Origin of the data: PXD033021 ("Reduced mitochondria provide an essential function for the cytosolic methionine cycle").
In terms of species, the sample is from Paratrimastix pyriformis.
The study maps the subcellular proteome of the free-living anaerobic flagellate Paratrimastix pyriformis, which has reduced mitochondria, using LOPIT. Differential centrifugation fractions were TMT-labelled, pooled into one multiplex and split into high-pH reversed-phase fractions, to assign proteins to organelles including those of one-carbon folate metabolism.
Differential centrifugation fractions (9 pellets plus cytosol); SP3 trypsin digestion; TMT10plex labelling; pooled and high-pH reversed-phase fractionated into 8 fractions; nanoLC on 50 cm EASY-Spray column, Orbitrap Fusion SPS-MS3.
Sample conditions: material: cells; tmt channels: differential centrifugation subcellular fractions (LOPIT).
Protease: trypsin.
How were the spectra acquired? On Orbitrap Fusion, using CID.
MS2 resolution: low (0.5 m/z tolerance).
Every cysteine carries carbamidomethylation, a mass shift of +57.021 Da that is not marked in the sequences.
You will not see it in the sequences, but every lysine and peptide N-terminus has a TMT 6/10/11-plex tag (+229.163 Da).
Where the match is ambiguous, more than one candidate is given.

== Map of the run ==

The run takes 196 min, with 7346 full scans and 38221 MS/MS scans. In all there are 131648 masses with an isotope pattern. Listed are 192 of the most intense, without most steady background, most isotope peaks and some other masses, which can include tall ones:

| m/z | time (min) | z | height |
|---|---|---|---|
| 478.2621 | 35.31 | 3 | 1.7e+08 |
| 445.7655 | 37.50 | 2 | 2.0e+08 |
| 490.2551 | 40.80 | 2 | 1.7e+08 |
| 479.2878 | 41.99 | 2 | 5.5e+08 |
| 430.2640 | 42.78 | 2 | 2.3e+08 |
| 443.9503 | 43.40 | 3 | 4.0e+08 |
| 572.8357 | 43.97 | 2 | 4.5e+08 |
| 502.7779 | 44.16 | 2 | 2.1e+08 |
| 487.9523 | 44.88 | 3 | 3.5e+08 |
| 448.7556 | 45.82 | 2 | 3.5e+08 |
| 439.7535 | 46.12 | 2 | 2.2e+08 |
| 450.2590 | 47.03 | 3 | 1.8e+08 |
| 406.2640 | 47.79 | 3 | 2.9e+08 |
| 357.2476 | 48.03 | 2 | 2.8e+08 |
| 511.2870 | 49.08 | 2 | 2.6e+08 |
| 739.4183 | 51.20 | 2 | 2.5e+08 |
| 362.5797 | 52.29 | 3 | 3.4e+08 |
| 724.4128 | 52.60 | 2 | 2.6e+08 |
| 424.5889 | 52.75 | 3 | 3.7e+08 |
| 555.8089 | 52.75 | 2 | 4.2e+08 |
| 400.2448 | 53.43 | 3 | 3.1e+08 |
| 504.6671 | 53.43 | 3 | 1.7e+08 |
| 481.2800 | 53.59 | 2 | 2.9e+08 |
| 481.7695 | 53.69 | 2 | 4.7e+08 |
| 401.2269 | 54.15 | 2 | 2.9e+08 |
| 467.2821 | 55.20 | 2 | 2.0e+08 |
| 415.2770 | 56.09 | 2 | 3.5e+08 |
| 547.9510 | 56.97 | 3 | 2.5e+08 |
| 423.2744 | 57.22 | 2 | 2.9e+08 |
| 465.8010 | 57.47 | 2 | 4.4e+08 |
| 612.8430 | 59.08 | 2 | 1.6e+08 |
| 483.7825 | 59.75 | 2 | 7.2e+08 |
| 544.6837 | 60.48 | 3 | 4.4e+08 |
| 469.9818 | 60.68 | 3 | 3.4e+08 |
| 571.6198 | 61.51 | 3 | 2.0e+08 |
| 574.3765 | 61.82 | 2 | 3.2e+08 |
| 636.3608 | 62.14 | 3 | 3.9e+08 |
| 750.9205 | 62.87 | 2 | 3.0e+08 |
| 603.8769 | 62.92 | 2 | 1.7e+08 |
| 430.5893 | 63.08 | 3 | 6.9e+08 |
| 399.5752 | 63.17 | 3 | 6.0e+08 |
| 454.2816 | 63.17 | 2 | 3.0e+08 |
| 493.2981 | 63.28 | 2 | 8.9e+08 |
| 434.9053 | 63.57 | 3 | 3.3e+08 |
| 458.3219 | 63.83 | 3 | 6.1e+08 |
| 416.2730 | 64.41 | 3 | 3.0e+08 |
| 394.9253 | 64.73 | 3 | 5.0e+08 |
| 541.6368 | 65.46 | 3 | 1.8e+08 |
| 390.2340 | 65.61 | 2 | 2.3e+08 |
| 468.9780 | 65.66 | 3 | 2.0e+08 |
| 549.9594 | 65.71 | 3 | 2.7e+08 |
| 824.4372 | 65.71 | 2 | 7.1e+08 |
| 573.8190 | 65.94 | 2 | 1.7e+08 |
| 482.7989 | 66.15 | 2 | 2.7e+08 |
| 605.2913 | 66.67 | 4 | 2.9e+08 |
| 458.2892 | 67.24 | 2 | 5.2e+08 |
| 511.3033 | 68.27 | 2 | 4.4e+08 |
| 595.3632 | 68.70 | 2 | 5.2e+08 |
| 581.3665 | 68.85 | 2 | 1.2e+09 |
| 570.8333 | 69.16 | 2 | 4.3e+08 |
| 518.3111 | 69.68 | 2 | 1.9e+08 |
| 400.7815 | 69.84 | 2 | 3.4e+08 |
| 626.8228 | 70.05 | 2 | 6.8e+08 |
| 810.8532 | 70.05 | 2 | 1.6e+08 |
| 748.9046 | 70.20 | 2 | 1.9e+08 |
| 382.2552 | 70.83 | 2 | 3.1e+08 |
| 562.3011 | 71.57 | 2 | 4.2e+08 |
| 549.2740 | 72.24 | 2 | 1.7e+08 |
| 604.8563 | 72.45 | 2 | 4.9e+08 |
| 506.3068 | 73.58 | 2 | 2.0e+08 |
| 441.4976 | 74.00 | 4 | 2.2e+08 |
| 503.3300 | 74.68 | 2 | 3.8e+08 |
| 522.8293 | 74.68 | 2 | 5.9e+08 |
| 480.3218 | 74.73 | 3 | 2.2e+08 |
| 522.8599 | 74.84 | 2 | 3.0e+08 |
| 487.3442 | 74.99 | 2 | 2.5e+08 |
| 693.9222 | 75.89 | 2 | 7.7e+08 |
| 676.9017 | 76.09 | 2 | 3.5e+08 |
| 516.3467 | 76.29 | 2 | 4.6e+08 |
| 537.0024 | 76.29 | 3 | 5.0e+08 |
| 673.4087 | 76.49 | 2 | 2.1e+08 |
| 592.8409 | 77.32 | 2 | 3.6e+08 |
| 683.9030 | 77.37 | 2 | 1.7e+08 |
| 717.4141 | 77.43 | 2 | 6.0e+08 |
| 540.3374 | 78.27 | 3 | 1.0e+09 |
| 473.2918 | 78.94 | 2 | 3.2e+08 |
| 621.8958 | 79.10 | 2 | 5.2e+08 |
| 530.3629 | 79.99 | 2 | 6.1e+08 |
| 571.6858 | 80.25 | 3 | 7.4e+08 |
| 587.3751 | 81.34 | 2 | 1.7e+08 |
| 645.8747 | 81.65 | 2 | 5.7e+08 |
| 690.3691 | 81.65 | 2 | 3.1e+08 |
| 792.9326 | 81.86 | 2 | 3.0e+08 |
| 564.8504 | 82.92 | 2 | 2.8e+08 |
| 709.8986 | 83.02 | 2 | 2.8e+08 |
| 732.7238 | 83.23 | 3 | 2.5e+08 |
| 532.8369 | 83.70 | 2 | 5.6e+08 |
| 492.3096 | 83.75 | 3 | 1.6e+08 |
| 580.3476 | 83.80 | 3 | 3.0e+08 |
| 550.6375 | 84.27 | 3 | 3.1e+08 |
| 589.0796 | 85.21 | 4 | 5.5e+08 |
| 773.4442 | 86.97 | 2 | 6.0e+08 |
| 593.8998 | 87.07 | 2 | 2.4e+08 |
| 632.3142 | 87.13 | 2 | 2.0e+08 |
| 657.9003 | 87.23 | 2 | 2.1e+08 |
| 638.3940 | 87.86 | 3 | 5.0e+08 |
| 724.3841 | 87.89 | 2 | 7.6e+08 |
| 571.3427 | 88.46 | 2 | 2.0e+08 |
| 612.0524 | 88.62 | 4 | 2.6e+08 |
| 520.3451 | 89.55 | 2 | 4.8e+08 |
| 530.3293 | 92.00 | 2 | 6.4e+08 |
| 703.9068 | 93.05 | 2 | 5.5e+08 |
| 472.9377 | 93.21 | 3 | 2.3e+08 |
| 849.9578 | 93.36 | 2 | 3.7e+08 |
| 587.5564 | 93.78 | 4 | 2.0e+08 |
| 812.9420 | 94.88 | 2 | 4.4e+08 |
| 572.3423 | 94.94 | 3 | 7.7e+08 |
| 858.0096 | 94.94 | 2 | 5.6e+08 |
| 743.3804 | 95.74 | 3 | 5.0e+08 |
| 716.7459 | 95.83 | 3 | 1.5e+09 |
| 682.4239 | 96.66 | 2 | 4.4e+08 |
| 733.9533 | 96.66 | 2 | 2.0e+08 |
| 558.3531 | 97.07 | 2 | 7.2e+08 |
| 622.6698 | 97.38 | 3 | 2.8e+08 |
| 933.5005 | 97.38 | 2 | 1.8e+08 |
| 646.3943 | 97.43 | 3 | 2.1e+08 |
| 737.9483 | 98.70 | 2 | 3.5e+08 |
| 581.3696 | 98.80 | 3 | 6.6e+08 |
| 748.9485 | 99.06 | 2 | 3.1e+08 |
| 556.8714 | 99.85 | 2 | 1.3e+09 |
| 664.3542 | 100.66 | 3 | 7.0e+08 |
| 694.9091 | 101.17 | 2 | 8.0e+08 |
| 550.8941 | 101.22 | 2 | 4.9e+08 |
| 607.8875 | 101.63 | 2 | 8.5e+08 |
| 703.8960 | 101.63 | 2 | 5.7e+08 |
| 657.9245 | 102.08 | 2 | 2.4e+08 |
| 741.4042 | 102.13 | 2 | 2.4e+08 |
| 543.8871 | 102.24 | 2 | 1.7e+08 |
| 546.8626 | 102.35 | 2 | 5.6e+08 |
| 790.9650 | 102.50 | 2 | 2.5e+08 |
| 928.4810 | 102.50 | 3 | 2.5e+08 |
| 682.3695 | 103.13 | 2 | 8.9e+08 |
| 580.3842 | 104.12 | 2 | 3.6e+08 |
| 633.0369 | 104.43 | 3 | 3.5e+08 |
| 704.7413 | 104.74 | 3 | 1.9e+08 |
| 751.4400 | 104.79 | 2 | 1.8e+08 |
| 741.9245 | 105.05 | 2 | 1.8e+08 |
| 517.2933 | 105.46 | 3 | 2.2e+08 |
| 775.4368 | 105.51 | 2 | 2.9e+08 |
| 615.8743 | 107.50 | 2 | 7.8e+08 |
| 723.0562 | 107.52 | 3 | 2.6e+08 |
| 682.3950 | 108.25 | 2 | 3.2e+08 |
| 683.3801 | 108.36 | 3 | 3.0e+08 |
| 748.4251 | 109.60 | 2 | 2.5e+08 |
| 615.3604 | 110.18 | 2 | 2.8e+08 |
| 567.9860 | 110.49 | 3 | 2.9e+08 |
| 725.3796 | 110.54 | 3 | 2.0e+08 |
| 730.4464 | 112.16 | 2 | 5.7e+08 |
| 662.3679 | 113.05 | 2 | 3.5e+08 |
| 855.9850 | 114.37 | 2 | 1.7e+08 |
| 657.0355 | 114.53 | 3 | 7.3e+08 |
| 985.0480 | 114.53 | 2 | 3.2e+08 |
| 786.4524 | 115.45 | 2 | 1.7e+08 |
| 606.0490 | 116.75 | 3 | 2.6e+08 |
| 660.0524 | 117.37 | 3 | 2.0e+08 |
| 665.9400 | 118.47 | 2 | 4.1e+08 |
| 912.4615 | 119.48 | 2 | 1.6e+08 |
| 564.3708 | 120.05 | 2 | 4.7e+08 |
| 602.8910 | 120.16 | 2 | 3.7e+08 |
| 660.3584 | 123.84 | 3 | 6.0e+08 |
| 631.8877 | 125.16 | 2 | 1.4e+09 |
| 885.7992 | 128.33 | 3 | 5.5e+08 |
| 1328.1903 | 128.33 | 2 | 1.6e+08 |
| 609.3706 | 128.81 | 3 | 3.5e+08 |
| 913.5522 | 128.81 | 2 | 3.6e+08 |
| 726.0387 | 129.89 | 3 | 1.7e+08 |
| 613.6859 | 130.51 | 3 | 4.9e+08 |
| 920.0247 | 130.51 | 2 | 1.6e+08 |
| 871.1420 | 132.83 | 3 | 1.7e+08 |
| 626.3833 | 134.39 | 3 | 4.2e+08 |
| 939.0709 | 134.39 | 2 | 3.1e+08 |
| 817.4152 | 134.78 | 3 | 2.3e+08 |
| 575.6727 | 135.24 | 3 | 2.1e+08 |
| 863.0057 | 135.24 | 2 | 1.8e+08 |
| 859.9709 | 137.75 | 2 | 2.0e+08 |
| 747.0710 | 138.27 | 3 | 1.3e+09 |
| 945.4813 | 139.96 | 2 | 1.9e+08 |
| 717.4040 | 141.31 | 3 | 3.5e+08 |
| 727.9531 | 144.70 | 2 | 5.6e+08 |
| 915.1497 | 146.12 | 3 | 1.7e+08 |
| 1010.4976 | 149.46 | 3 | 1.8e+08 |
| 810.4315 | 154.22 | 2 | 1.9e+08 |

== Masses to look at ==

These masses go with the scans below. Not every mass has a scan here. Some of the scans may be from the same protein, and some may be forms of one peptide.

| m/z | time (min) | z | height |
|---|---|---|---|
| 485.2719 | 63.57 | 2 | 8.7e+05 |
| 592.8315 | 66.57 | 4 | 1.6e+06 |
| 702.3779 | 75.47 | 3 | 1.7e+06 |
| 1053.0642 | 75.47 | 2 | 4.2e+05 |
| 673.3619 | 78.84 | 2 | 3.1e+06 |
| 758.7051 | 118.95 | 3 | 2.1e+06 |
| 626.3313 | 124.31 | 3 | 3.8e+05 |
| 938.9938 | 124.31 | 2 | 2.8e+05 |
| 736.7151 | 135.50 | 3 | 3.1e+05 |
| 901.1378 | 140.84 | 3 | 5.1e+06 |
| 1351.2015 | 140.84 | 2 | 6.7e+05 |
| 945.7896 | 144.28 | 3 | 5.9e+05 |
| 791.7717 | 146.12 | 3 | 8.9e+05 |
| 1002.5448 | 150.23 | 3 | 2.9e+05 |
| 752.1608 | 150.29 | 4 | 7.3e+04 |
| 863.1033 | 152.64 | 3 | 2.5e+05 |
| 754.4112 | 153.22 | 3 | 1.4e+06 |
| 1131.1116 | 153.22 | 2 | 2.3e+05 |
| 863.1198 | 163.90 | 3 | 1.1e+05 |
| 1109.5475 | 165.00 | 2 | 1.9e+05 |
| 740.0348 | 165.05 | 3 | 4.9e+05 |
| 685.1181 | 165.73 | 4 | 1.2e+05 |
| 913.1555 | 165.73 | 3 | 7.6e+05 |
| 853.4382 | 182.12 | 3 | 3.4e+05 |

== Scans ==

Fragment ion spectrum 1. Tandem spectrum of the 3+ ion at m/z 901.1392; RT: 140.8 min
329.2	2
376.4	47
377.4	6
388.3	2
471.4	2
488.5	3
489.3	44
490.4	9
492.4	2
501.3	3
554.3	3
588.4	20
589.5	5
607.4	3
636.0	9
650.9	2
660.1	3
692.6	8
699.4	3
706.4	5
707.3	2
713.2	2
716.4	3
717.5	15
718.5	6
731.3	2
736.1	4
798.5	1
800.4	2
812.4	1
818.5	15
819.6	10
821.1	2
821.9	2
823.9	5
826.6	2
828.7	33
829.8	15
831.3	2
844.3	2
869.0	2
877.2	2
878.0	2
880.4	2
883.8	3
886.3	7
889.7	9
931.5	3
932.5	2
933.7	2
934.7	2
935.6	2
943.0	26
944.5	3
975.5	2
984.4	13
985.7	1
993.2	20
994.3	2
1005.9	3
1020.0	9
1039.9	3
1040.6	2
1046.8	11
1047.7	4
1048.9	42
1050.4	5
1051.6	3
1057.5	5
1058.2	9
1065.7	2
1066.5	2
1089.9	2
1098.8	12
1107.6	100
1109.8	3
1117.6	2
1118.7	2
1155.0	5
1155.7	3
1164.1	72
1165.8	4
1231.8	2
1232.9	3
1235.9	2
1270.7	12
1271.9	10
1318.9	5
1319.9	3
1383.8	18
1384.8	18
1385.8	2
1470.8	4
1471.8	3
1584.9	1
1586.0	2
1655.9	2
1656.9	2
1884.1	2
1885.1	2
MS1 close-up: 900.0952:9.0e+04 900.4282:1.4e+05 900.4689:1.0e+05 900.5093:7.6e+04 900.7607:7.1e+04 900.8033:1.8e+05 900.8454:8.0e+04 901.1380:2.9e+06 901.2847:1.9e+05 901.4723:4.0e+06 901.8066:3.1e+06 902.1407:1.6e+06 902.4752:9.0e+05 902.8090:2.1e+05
Fragment ions:
y1 376.4
y2 489.3
y3 588.4
y4 717.5
y5 818.5
y6 931.5
y7 1046.8
y9 1231.8
y10 1318.9
y10^2 660.1
y11^2 716.4
b3 607.4
b4 706.4
b6 935.6
b7 1050.4
b8 1107.6
b9 1270.7
b9^2 636.0
b10 1383.8
b10^2 692.6
b11 1470.8
b11^2 736.1
b12 1584.9
b13 1655.9
b13^2 828.7
b14^2 886.3
b16^2 993.2
b17^2 1057.5
b15-H2O^2 933.7
b17-H2O^2 1048.9
y1 13C 377.4
y2 13C 490.4
b4 13C 707.3
y4 13C 718.5
y5 13C 819.6
y6 13C 932.5
y7 13C 1047.7
b7 13C 1051.6
b9 13C 1271.9
y10 13C 1319.9
b10 13C 1384.8
b11 13C 1471.8
b13 13C 1656.9
Peptide candidates:
1. VYDVDNDGYISNADLTEVLK (prob. 0.99)
Source protein: Calcineurin subunit B (PAPYR_6923, A0ABQ8UJF0)

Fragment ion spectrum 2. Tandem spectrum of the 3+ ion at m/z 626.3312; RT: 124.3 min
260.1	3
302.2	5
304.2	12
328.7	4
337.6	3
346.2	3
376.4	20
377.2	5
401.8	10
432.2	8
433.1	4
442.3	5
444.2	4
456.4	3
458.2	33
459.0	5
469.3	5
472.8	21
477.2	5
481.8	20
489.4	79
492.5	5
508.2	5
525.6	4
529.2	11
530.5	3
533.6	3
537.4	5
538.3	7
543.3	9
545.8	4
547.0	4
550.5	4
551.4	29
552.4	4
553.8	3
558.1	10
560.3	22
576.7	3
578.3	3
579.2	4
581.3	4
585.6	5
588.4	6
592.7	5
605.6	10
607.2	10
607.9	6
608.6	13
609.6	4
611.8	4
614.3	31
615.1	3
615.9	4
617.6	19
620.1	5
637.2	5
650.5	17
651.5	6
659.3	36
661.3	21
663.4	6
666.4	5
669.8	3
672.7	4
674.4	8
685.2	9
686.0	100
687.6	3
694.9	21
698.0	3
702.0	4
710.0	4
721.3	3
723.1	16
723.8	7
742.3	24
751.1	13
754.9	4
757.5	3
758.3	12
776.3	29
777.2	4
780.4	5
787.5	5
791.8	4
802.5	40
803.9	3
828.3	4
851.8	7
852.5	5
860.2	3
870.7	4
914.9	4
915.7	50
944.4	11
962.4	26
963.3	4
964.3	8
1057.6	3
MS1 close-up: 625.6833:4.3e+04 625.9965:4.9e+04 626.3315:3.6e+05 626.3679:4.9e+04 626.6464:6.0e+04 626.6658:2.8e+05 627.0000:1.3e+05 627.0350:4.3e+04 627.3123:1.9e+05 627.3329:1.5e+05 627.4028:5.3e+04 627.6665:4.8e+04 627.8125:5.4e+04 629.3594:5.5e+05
Fragment ions:
y2 304.2
y3 432.2
y4 489.4
y6 661.3
y7 776.3
y8 962.4
y8^2 481.8
b6 802.5
b7 915.7
b7^2 458.2
b8^2 551.4
b11^2 694.9
y8-H2O 944.4
y8-H2O^2 472.8
b11-H2O^2 686.0
y5-NH3 or b4-NH3 543.3
y5 or b4 560.3
b10-H2O^2 or y11-H2O^2 650.5
y11^2 or b10^2 659.3
y7 13C 777.2
y8 13C 963.3
Peptide candidates:
1. ASATLEIWDTAGQER (prob. 0.90)
Source protein: Small GTPase superfamily (PAPYR_4210, A0ABQ8UP55)

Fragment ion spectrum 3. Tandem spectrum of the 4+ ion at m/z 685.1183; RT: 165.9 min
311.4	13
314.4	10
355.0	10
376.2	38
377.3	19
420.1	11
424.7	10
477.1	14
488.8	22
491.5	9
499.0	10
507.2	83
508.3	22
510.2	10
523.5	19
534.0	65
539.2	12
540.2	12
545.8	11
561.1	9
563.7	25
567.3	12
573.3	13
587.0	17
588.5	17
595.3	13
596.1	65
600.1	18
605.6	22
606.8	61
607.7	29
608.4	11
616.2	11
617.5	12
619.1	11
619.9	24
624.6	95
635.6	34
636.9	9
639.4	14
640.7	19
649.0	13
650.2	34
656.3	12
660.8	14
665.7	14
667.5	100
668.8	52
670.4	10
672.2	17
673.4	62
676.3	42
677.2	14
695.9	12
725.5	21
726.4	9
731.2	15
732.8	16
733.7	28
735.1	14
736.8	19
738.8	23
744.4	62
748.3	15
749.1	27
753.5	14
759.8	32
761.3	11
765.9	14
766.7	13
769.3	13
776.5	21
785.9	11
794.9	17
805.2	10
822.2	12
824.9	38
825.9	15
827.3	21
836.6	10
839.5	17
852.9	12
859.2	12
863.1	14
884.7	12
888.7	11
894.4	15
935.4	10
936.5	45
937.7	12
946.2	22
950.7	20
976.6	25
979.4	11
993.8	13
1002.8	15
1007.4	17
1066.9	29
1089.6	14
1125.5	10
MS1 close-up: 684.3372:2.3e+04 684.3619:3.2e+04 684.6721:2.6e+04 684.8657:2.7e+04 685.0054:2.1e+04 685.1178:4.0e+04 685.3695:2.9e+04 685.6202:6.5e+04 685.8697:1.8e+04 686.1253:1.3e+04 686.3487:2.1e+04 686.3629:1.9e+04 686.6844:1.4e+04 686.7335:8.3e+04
Fragment ions:
y1 376.2
y2 507.2
y13^2 824.9
b4 748.3
b7 1089.6
b13^2 852.9
y15^2 or b15^2 946.2
y2 13C 508.3
Peptide candidates:
1. FQDQVEITSQDIADAIQVMK (prob. 0.95)
Source protein: GPI-anchor transamidase (PAPYR_872, A0ABQ8UTW1)

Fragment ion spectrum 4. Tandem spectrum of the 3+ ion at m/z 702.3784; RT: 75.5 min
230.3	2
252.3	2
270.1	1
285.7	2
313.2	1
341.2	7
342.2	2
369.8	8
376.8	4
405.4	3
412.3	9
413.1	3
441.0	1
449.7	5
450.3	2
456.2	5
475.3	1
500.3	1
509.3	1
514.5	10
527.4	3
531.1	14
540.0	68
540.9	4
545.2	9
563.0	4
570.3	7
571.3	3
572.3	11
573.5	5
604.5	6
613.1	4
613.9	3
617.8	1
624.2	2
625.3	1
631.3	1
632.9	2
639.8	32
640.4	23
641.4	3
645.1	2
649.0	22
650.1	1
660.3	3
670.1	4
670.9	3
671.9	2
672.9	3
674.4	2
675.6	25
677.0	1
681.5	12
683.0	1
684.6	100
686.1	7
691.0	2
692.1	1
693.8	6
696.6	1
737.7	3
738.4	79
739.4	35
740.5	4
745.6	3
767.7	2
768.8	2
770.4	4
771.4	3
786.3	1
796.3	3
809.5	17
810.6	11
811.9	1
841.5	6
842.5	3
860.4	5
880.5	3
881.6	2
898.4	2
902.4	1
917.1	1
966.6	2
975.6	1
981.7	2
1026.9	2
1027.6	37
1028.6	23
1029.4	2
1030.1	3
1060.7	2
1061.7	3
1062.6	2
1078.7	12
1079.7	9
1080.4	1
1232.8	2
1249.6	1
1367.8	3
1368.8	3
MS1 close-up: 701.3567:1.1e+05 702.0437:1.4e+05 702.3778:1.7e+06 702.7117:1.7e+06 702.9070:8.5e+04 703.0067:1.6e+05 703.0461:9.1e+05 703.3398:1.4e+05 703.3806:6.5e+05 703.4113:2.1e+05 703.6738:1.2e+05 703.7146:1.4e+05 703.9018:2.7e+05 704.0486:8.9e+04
Fragment ions:
y8 738.4
y8^2 369.8
y9 809.5
y9^2 405.4
y11 981.7
y12 1078.7
y12^2 540.0
y14^2 632.9
b3 572.3
b5 770.4
b6 841.5
b8 1027.6
b8^2 514.5
b11^2 649.0
b12 1367.8
b12^2 684.6
y12-H2O^2 531.1
b11-H2O^2 639.8
b12-H2O^2 675.6
b3 13C 573.5
y8 13C 739.4
y9 13C 810.6
b6 13C 842.5
b8 13C 1028.6
y12 13C 1079.7
Peptide candidates:
1. DVQPTAGEPTAAPAPAGAVR (prob. 0.99)
Source protein: Ubiquitin-like 1-activating enzyme E1 A (PAPYR_9598, A0ABQ8UAK3)

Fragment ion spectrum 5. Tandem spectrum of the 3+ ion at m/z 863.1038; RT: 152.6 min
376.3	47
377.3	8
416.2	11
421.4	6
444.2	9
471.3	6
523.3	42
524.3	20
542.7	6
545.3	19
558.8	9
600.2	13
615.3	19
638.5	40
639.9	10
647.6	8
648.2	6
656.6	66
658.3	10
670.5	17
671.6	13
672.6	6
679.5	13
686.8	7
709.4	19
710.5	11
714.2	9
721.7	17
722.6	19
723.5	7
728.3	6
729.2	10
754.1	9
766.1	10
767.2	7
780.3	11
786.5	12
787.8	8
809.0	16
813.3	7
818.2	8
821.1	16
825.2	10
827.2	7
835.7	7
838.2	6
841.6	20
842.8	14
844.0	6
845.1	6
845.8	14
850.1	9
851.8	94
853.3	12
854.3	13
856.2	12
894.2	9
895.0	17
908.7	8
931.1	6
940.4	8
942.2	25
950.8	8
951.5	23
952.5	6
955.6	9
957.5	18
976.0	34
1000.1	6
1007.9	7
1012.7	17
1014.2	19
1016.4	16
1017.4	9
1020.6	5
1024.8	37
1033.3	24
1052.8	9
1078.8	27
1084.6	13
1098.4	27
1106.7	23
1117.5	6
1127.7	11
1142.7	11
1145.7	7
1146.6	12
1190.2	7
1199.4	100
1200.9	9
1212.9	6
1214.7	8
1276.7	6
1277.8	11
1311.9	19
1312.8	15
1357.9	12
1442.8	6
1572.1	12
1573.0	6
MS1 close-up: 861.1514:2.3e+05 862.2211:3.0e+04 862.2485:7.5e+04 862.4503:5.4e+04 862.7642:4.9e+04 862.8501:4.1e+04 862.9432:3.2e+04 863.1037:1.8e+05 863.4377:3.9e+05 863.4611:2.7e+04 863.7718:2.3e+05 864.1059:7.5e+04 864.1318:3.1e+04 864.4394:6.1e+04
Fragment ions:
y1 376.3
y2 523.3
y3 638.5
y4 709.4
y6 1016.4
y7 1145.7
y8 1276.7
b3 471.3
b6 841.6
b7 955.6
b8 1084.6
b10 1311.9
b10^2 656.6
b11 1442.8
b12^2 786.5
b15^2 976.0
b16^2 1033.3
b17^2 1106.7
b10-H2O^2 647.6
y1 13C 377.3
y6 13C 1017.4
b10 13C 1312.8
Peptide candidates:
1. AAVEQINEQVMECFADFK (prob. 0.99)
Source protein: Vps52 (PAPYR_7985, A0ABQ8UE80)

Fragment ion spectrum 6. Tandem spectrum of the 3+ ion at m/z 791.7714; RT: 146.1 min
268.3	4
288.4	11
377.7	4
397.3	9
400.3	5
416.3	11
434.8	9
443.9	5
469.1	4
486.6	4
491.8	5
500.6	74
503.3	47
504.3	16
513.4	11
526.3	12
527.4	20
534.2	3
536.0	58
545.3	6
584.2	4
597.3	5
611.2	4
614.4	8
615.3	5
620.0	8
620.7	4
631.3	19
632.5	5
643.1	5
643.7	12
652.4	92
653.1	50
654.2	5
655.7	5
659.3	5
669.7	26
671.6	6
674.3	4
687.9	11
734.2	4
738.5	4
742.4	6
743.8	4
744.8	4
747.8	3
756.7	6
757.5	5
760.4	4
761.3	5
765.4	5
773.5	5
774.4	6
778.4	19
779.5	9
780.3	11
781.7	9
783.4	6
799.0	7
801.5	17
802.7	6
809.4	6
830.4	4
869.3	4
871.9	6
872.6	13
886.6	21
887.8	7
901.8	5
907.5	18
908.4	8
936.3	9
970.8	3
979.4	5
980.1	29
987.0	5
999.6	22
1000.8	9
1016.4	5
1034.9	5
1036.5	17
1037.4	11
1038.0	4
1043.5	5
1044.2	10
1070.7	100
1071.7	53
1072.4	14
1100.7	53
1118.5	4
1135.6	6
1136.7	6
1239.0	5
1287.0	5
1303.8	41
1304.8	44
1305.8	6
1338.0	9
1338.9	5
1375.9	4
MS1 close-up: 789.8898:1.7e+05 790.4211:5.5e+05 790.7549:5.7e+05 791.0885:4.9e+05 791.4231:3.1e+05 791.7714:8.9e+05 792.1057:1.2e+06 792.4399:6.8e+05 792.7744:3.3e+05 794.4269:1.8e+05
Fragment ions:
y2 288.4
y3 416.3
y4 503.3
y5 631.3
y6 778.4
y7 907.5
y8 1036.5
y9 1135.6
y11 1303.8
y11^2 652.4
y12^2 687.9
y14^2 801.5
y19^2 1044.2
b2 400.3
b3 513.4
b4 614.4
b7 886.6
b8 999.6
b8^2 500.6
b9 1070.7
b9^2 536.0
b11^2 620.0
b12^2 669.7
b16^2 936.3
y6-H2O 760.4
y9-NH3 1118.5
y4 13C 504.3
y5 13C 632.5
y6 13C 779.5
y7 13C 908.4
y8 13C 1037.4
b9 13C 1071.7
Peptide candidates:
1. GLLTGTNLAPAVEEFQSQLR (prob. 0.99)
Source protein: Histone-lysine N-methyltransferase SETD3 (PAPYR_3915, A0ABQ8UM27)

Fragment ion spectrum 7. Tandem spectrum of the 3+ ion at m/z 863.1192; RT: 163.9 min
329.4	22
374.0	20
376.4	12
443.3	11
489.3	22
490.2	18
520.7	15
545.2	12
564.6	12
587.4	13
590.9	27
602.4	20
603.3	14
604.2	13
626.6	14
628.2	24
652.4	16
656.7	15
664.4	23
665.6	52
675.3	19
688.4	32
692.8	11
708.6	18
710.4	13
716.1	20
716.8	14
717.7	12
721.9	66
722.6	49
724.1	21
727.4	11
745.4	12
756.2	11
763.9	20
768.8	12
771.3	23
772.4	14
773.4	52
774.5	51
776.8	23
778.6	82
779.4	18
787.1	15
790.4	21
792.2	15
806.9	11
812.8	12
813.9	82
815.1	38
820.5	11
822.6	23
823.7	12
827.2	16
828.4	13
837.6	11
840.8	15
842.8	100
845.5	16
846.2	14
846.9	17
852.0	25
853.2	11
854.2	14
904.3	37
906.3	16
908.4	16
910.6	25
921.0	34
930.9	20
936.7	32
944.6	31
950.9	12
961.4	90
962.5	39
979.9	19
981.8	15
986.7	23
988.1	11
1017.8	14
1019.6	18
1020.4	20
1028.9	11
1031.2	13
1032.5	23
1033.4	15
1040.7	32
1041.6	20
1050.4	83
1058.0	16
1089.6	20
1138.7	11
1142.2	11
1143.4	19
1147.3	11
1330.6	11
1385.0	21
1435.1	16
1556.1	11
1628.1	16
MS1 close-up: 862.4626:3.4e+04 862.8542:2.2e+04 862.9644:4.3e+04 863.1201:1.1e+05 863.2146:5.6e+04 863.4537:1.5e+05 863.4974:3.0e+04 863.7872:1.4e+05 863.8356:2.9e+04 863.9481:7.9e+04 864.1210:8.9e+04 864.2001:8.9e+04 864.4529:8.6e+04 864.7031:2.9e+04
Fragment ions:
y4 489.3
y5 602.4
y7 773.4
y8 904.3
y9 961.4
y10 1032.5
y14^2 724.1
b1 329.4
b8 1040.7
b11^2 665.6
b12^2 721.9
b13^2 778.6
b14^2 813.9
b15^2 842.8
b17^2 936.7
b19^2 1050.4
b21^2 1143.4
y9 13C 962.5
y10 13C 1033.4
b8 13C 1041.6
Peptide candidates:
1. VIGEPDTVTGMLLAGMGNLDAQR (prob. 0.99)
Source protein: V-type proton ATPase subunit F (PAPYR_10878, A0ABQ8UA00)

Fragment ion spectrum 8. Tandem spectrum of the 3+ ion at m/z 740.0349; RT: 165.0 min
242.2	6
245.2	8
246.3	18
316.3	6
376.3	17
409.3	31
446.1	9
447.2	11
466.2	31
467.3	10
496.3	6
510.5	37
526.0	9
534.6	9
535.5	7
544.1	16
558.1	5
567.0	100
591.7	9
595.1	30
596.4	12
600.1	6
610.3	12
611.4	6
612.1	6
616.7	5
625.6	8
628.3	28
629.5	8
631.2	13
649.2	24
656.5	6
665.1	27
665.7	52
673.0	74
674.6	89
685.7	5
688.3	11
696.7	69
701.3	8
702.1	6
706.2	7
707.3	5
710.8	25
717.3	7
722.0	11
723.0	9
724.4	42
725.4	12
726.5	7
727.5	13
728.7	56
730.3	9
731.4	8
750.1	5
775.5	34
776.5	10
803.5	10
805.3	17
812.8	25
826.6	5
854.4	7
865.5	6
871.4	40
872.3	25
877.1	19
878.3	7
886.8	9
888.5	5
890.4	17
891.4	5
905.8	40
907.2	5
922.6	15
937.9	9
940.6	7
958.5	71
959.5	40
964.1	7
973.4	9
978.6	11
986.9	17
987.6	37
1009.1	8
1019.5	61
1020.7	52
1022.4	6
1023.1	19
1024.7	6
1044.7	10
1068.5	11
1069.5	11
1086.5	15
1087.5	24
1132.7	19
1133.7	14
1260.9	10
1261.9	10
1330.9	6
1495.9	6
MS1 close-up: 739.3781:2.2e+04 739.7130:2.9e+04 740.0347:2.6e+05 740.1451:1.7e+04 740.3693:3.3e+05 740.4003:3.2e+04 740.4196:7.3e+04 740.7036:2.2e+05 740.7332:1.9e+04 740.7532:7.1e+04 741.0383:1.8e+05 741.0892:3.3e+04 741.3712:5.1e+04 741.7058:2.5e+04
Fragment ions:
y2 246.3
y3 409.3
y4 466.2
y6 724.4
y7 871.4
y8 958.5
y9 1086.5
y9^2 544.1
y11^2 665.1
b4 628.3
b5 775.5
b6 890.4
b7 1019.5
b8 1132.7
b8^2 567.0
b9^2 631.2
b10^2 674.6
b13^2 877.1
b14^2 905.8
b15^2 986.9
b16^2 1022.4
y7-NH3 854.4
b4-H2O 610.3
b12-H2O^2 803.5
y4 13C 467.3
b4-H2O 13C 611.4
b4 13C 629.5
y6 13C 725.4
b5 13C 776.5
y7 13C 872.3
b6 13C 891.4
b8 13C 1133.7
Peptide candidates:
1. ALDVFDELQSFEEGYAR (prob. 0.99)
Source protein: Conserved oligomeric Golgi complex subunit 3 (PAPYR_8106, A0ABQ8UBG5)

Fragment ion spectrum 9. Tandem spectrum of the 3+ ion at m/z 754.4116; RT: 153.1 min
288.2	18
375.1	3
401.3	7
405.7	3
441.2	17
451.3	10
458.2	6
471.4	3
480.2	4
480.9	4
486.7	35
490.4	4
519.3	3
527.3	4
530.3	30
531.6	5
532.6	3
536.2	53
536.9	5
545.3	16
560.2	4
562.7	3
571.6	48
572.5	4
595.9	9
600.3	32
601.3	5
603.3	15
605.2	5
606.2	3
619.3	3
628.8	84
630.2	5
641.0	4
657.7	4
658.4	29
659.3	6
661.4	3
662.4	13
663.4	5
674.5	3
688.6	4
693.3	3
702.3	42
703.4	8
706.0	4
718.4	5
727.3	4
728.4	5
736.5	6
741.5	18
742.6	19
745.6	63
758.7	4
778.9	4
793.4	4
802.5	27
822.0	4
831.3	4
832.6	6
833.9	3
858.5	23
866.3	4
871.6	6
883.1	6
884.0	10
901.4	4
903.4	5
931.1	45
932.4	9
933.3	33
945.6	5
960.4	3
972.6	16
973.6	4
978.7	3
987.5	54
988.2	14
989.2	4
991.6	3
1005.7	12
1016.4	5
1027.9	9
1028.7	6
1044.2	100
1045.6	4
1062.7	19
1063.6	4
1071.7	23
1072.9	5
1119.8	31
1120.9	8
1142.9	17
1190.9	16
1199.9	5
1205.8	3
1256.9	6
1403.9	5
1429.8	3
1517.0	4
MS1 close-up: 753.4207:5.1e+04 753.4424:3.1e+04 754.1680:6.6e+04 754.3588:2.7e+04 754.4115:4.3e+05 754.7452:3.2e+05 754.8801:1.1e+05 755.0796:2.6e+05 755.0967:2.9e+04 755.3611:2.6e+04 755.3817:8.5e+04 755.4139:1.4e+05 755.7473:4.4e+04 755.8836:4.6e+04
Fragment ions:
y2 288.2
y3 401.3
y4 530.3
y5 658.4
y6 745.6
y7 858.5
y8 1005.7
y9 1062.7
y10 1119.8
y11 1190.9
y11^2 595.9
b2 458.2
b3 545.3
b5 741.5
b6 901.4
b6^2 451.3
b7 972.6
b8 1071.7
b9 1142.9
b9^2 571.6
b10^2 600.3
b11 1256.9
b11^2 628.8
b12 1403.9
b12^2 702.3
b13 1517.0
b14^2 802.5
b16^2 931.1
b17^2 987.5
b18^2 1044.2
y6-NH3 728.4
b3-H2O 527.3
y5 13C 659.3
b7 13C 973.6
y9 13C 1063.6
b8 13C 1072.9
y10 13C 1120.9
Peptide candidates:
1. DLSPVCAVAGGFLSQEIIR (prob. 0.99)
Source protein: Ubiquitin-like 1-activating enzyme E1 A (PAPYR_9598, A0ABQ8UAK3)

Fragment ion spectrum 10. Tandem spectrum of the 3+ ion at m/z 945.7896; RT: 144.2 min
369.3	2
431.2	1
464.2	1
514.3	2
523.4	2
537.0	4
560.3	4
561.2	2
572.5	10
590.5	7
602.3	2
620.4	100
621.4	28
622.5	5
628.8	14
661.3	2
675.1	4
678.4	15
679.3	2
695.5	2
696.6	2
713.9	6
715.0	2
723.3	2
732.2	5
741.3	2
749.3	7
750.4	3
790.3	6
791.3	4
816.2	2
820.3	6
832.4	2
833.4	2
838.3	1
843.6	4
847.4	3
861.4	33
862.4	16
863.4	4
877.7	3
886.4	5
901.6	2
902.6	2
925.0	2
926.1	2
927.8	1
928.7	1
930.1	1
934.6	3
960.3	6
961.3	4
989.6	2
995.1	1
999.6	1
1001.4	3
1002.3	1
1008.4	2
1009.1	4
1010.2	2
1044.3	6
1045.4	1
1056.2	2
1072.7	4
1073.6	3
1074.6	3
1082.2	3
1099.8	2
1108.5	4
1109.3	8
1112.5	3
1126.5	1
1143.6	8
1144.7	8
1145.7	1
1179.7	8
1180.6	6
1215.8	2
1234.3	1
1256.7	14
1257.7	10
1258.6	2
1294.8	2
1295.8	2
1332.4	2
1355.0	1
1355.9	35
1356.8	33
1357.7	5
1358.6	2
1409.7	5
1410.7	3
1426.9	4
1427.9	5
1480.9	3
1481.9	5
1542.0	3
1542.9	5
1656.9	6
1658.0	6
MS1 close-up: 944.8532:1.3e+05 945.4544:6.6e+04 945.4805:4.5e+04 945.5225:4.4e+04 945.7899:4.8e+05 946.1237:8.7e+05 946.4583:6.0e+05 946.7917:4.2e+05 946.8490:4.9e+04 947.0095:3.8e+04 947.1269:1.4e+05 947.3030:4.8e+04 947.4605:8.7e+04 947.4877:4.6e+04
Fragment ions:
y6 620.4
y11 1179.7
y11^2 590.5
y12 1294.8
y13 1409.7
y14 1480.9
b4 723.3
b5 886.4
b6 1001.4
b7 1072.7
b8 1143.6
b8^2 572.5
b9 1256.7
b9^2 628.8
b10 1355.9
b10^2 678.4
b11 1426.9
b12 1542.0
b13 1656.9
b14^2 877.7
b17^2 1044.3
y6 13C 621.4
b6 13C 1002.3
y11 13C 1180.6
b9 13C 1257.7
y12 13C 1295.8
b10 13C 1356.8
y13 13C 1410.7
b13 13C 1658.0
Peptide candidates:
1. NMFTYDAALVADDPDFAEPPGPPR (prob. 0.99)
Source protein: Ubiquitin-like 1-activating enzyme E1 A (PAPYR_9598, A0ABQ8UAK3)

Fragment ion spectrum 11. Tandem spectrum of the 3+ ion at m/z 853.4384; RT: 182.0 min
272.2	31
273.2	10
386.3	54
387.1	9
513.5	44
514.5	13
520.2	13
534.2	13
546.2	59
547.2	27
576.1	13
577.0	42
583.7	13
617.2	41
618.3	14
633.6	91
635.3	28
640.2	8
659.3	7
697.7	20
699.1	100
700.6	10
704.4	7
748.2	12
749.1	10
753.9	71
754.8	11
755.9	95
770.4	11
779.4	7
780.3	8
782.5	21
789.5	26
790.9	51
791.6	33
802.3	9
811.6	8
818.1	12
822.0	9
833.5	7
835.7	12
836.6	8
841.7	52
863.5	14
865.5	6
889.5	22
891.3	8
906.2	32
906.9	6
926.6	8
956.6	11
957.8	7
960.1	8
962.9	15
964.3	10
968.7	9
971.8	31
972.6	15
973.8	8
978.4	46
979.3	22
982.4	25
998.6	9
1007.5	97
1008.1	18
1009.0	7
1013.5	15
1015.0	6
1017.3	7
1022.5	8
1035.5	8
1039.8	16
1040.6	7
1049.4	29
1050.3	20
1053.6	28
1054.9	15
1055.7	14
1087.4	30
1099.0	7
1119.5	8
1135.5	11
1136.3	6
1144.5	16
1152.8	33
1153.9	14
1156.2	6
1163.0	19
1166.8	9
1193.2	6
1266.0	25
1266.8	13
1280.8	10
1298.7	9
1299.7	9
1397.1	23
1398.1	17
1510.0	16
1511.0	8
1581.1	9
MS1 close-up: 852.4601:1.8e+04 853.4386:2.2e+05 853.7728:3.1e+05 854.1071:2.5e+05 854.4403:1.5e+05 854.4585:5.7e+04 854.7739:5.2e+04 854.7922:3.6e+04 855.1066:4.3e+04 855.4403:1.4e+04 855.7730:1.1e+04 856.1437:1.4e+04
Fragment ions:
y2 272.2
y3 386.3
y4 546.2
y5 617.2
y6 748.2
y7 863.5
y8 978.4
y9 1049.4
b3 513.5
b7 926.6
b8 1039.8
b9 1152.8
b9^2 577.0
b10 1266.0
b10^2 633.6
b11^2 699.1
b12 1510.0
b12^2 755.9
b13 1581.1
b13^2 790.9
b15^2 906.2
b16^2 971.8
b17^2 1007.5
b18^2 1087.4
b8-NH3 1022.5
b19^2 or y10-H2O 1144.5
y3 13C 387.1
b3 13C 514.5
y4 13C 547.2
y5 13C 618.3
y8 13C 979.3
b8 13C 1040.6
y9 13C 1050.3
b9 13C 1153.9
b10 13C 1266.8
b12 13C 1511.0
Peptide candidates:
1. LGIPDSNIILMLADDMACNPR (prob. 0.99)
Source protein: GPI-anchor transamidase (PAPYR_872, A0ABQ8UTW1)

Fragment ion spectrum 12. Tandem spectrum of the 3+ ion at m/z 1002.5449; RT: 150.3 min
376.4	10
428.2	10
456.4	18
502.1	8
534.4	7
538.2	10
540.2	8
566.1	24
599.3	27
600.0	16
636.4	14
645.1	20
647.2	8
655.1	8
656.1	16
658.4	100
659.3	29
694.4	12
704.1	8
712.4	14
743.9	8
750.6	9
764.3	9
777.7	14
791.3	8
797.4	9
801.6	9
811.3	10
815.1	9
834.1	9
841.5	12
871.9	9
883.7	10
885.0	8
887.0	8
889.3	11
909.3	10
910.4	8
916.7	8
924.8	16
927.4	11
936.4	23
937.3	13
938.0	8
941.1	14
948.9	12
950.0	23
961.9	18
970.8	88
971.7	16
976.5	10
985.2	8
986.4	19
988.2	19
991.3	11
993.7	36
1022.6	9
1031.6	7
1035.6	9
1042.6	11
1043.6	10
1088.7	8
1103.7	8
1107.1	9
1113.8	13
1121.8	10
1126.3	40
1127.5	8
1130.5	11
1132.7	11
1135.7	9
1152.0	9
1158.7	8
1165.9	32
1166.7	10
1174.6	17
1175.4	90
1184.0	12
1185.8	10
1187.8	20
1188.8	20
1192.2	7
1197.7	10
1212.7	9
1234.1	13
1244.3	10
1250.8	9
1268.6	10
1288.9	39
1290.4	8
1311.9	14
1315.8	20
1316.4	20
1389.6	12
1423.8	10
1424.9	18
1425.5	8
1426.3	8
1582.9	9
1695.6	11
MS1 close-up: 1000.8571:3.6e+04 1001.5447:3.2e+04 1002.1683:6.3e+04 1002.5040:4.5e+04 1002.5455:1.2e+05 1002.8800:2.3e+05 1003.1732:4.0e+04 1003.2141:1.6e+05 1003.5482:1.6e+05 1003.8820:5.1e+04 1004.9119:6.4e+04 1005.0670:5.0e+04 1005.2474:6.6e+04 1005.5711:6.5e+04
Fragment ions:
y1 376.4
y3 636.4
y7 993.7
y8 1130.5
y9 1187.8
y10 1288.9
y10^2 645.1
y12 1582.9
y15^2 961.9
y18^2 1126.3
y19^2 1174.6
b2 456.4
b4 658.4
b6 883.7
b7 970.8
b9 1197.7
b11 1423.8
b17^2 1035.6
b20^2 1185.8
b22^2 1315.8
y19-H2O^2 1165.9
y8^2 or y13^3 566.1
b4 13C 659.3
b7 13C 971.7
Peptide candidates:
1. LLSDPQSNILLYMTGHGGNEFLK (prob. 0.99)
Source protein: GPI-anchor transamidase (PAPYR_872, A0ABQ8UTW1)

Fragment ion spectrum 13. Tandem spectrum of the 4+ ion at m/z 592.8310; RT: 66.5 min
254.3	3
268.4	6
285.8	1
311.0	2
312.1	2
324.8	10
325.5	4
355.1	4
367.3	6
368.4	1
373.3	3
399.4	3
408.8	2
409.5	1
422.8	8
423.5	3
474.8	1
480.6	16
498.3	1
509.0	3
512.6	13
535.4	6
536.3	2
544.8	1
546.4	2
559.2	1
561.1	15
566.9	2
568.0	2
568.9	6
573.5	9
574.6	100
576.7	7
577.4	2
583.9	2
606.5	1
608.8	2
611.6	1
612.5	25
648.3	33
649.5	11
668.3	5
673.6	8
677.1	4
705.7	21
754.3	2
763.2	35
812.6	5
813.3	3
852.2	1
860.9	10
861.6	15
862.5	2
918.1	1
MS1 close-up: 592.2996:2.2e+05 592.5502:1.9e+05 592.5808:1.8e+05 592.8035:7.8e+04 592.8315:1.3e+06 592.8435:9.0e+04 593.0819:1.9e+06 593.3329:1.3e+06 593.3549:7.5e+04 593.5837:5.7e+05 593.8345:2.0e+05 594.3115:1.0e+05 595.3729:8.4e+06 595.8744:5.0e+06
Fragment ions:
y5^2 399.4
y7^2 512.6
y10^2 677.1
y11^2 705.7
y12^2 763.2
y13^2 812.6
y14^2 860.9
y14^3 574.6
b1 367.3
b3 535.4
b3^2 268.4
b4 648.3
b4^2 324.8
b5^2 373.3
b6^2 422.8
b7^2 480.6
b9^2 573.5
b10^2 608.8
b11^2 673.6
y9^2 or y3-NH3 612.5
b1 13C 368.4
b3 13C 536.3
b4 13C 649.5
Peptide candidates:
1. HPALPVDGEAEPEAPPKR (prob. 0.99)
Source protein: Alpha-1,3/1,6-mannosyltransferase ALG2 (PAPYR_3343, A0ABQ8UMC4)

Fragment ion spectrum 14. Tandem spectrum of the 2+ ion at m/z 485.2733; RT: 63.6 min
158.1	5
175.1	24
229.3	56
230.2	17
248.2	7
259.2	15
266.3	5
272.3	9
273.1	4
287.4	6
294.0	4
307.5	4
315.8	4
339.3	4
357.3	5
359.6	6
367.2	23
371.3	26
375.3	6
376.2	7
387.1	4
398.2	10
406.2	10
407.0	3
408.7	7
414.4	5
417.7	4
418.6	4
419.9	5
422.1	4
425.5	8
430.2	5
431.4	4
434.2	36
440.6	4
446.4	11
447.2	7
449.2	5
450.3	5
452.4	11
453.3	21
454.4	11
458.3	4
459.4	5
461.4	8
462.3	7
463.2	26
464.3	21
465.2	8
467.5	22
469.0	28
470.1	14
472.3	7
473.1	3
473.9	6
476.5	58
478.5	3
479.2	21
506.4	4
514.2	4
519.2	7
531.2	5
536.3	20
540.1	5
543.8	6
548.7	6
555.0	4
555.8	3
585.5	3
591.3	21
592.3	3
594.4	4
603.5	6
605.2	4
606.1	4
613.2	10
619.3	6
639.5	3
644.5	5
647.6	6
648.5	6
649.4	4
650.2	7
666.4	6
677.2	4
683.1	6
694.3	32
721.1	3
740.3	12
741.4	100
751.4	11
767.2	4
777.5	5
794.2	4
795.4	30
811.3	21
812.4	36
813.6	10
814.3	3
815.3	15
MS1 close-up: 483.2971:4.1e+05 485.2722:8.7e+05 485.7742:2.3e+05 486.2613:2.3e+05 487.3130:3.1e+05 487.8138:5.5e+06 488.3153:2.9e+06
Fragment ions: no assignments
Peptide candidates: unassigned

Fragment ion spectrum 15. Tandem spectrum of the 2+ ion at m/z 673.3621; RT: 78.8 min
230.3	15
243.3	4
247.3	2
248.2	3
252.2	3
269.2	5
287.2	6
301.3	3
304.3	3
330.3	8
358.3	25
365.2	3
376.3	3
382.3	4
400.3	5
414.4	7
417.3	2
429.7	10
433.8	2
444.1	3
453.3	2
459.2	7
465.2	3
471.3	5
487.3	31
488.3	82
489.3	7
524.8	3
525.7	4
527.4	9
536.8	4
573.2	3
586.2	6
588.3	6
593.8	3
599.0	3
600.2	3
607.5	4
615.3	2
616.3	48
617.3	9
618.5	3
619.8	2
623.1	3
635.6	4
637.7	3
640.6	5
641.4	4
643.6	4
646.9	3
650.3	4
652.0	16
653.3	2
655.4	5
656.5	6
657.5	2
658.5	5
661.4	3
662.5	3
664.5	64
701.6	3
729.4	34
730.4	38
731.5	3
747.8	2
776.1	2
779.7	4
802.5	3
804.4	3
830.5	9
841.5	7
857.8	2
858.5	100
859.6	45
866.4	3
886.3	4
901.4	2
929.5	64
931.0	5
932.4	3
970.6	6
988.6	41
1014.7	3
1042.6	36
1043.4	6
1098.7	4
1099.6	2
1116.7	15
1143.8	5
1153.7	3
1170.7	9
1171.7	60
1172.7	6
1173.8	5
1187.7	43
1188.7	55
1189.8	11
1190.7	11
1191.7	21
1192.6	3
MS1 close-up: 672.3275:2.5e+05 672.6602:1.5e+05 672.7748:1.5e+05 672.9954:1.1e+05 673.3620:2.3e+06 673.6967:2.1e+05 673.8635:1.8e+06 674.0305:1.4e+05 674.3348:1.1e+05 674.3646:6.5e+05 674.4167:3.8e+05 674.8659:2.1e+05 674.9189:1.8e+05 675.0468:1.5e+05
Fragment ions:
y2 304.3
y3 417.3
y4 488.3
y5 617.3
y6 730.4
y8 988.6
b1 358.3
b2 487.3
b3 616.3
b4 729.4
b5 858.5
b6 929.5
b7 1042.6
b8 1171.7
y8-H2O 970.6
a1 330.3
a2 459.2
a3 588.3
a5 830.5
parent-H2O^2 664.5
y4 13C 489.3
y5 13C 618.5
y6 13C 731.5
b7 13C 1043.4
b8 13C 1172.7
Peptide candidates:
1. QEELEALER (prob. 0.99)
Source protein: Calcineurin subunit B (PAPYR_6923, A0ABQ8UJF0)

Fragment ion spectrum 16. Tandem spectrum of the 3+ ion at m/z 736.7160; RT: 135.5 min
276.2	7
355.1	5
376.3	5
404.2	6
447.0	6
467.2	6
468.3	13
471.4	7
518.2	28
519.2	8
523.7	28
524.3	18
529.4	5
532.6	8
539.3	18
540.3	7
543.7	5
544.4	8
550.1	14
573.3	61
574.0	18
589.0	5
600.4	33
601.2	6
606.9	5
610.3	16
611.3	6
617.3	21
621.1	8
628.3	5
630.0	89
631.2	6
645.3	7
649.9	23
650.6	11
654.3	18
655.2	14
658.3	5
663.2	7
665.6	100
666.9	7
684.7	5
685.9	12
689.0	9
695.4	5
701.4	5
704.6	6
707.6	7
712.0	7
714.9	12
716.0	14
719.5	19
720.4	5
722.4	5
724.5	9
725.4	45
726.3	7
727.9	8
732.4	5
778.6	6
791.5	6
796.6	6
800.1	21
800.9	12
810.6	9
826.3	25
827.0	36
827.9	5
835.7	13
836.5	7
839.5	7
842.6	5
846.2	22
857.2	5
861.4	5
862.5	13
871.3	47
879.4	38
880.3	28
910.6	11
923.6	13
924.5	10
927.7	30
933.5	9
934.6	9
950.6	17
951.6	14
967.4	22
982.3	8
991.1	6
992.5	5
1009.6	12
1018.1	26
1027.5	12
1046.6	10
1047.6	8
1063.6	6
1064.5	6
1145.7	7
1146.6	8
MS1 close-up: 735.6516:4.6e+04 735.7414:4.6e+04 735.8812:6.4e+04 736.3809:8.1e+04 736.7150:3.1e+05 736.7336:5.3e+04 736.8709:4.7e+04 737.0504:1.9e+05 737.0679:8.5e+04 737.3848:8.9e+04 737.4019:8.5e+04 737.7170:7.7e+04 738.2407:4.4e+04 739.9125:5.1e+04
Fragment ions:
y2 276.2
y3 404.2
y4 518.2
y5 617.3
y6 732.4
y7 879.4
y8 950.6
y9 1063.6
y9^2 532.6
b5 701.4
b8 1046.6
b9^2 573.3
b10^2 630.0
b11^2 665.6
b14^2 846.2
y7-H2O 861.4
y4 13C 519.2
y7 13C 880.3
b8 13C 1047.6
Peptide candidates:
1. NQN(deam)GGTMIVLAFDVNQTR (prob. 0.65)
2. N(deam)QNGGTMIVLAFDVNQTR (prob. 0.20)
3. NQ(deam)NGGTMIVLAFDVNQTR (prob. 0.10)
Source protein: Cytoplasmic dynein 2 heavy chain 1 (PAPYR_7168, A0ABQ8UDJ7)

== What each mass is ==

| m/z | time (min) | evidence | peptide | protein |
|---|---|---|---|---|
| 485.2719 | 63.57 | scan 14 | unlabelled | - |
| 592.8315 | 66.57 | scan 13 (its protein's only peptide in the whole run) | HPALPVDGEAEPEAPPKR | Alpha-1,3/1,6-mannosyltransferase ALG2 (A0ABQ8UMC4) (rests on one peptide) |
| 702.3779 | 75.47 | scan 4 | DVQPTAGEPTAAPAPAGAVR | Ubiquitin-like 1-activating enzyme E1 A (A0ABQ8UAK3) |
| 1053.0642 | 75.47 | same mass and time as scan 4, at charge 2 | DVQPTAGEPTAAPAPAGAVR | Ubiquitin-like 1-activating enzyme E1 A (A0ABQ8UAK3) |
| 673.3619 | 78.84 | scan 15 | QEELEALER | Calcineurin subunit B (A0ABQ8UJF0) |
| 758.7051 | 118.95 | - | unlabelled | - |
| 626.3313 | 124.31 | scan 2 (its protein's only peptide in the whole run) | ASATLEIWDTAGQER | Small GTPase superfamily (A0ABQ8UP55) (rests on one peptide) |
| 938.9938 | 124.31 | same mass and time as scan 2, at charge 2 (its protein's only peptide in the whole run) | ASATLEIWDTAGQER | Small GTPase superfamily (A0ABQ8UP55) (rests on one peptide) |
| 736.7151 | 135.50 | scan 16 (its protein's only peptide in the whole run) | NQN(deam)GGTMIVLAFDVNQTR (site uncertain) | Cytoplasmic dynein 2 heavy chain 1 (A0ABQ8UDJ7) (rests on one peptide) |
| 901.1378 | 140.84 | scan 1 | VYDVDNDGYISNADLTEVLK | Calcineurin subunit B (A0ABQ8UJF0) |
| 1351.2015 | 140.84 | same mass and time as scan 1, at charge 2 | VYDVDNDGYISNADLTEVLK | Calcineurin subunit B (A0ABQ8UJF0) |
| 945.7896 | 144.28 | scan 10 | NMFTYDAALVADDPDFAEPPGPPR | Ubiquitin-like 1-activating enzyme E1 A (A0ABQ8UAK3) |
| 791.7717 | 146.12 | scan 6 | GLLTGTNLAPAVEEFQSQLR | Histone-lysine N-methyltransferase SETD3 (A0ABQ8UM27) |
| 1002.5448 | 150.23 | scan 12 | LLSDPQSNILLYMTGHGGNEFLK | GPI-anchor transamidase (A0ABQ8UTW1) |
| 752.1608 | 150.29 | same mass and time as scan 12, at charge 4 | LLSDPQSNILLYMTGHGGNEFLK | GPI-anchor transamidase (A0ABQ8UTW1) |
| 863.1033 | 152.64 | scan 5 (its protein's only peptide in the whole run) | AAVEQINEQVMECFADFK | Vps52 (A0ABQ8UE80) (rests on one peptide) |
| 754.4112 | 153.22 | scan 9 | DLSPVCAVAGGFLSQEIIR | Ubiquitin-like 1-activating enzyme E1 A (A0ABQ8UAK3) |
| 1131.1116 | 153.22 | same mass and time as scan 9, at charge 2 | DLSPVCAVAGGFLSQEIIR | Ubiquitin-like 1-activating enzyme E1 A (A0ABQ8UAK3) |
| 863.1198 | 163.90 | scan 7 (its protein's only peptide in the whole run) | VIGEPDTVTGMLLAGMGNLDAQR | V-type proton ATPase subunit F (A0ABQ8UA00) (rests on one peptide) |
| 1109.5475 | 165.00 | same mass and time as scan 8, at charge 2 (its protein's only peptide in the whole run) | ALDVFDELQSFEEGYAR | Conserved oligomeric Golgi complex subunit 3 (A0ABQ8UBG5) (rests on one peptide) |
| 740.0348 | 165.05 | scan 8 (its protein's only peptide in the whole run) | ALDVFDELQSFEEGYAR | Conserved oligomeric Golgi complex subunit 3 (A0ABQ8UBG5) (rests on one peptide) |
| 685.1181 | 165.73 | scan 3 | FQDQVEITSQDIADAIQVMK | GPI-anchor transamidase (A0ABQ8UTW1) |
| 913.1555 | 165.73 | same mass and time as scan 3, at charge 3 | FQDQVEITSQDIADAIQVMK | GPI-anchor transamidase (A0ABQ8UTW1) |
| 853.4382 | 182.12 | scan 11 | LGIPDSNIILMLADDMACNPR | GPI-anchor transamidase (A0ABQ8UTW1) |

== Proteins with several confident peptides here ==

- Scans 1 and 15: 2 peptides of Calcineurin subunit B (PAPYR_6923, A0ABQ8UJF0). These scans cover residues 10-18 and 105-124 of its 177 residues.
- Scans 3, 11 and 12: 3 peptides of GPI-anchor transamidase (PAPYR_872, A0ABQ8UTW1). These scans cover residues 63-83 and 137-179 of its 331 residues.
- Scans 4, 9 and 10: 3 peptides of Ubiquitin-like 1-activating enzyme E1 A (PAPYR_9598, A0ABQ8UAK3). These scans cover residues 114-133, 475-493 and 504-527 of its 566 residues.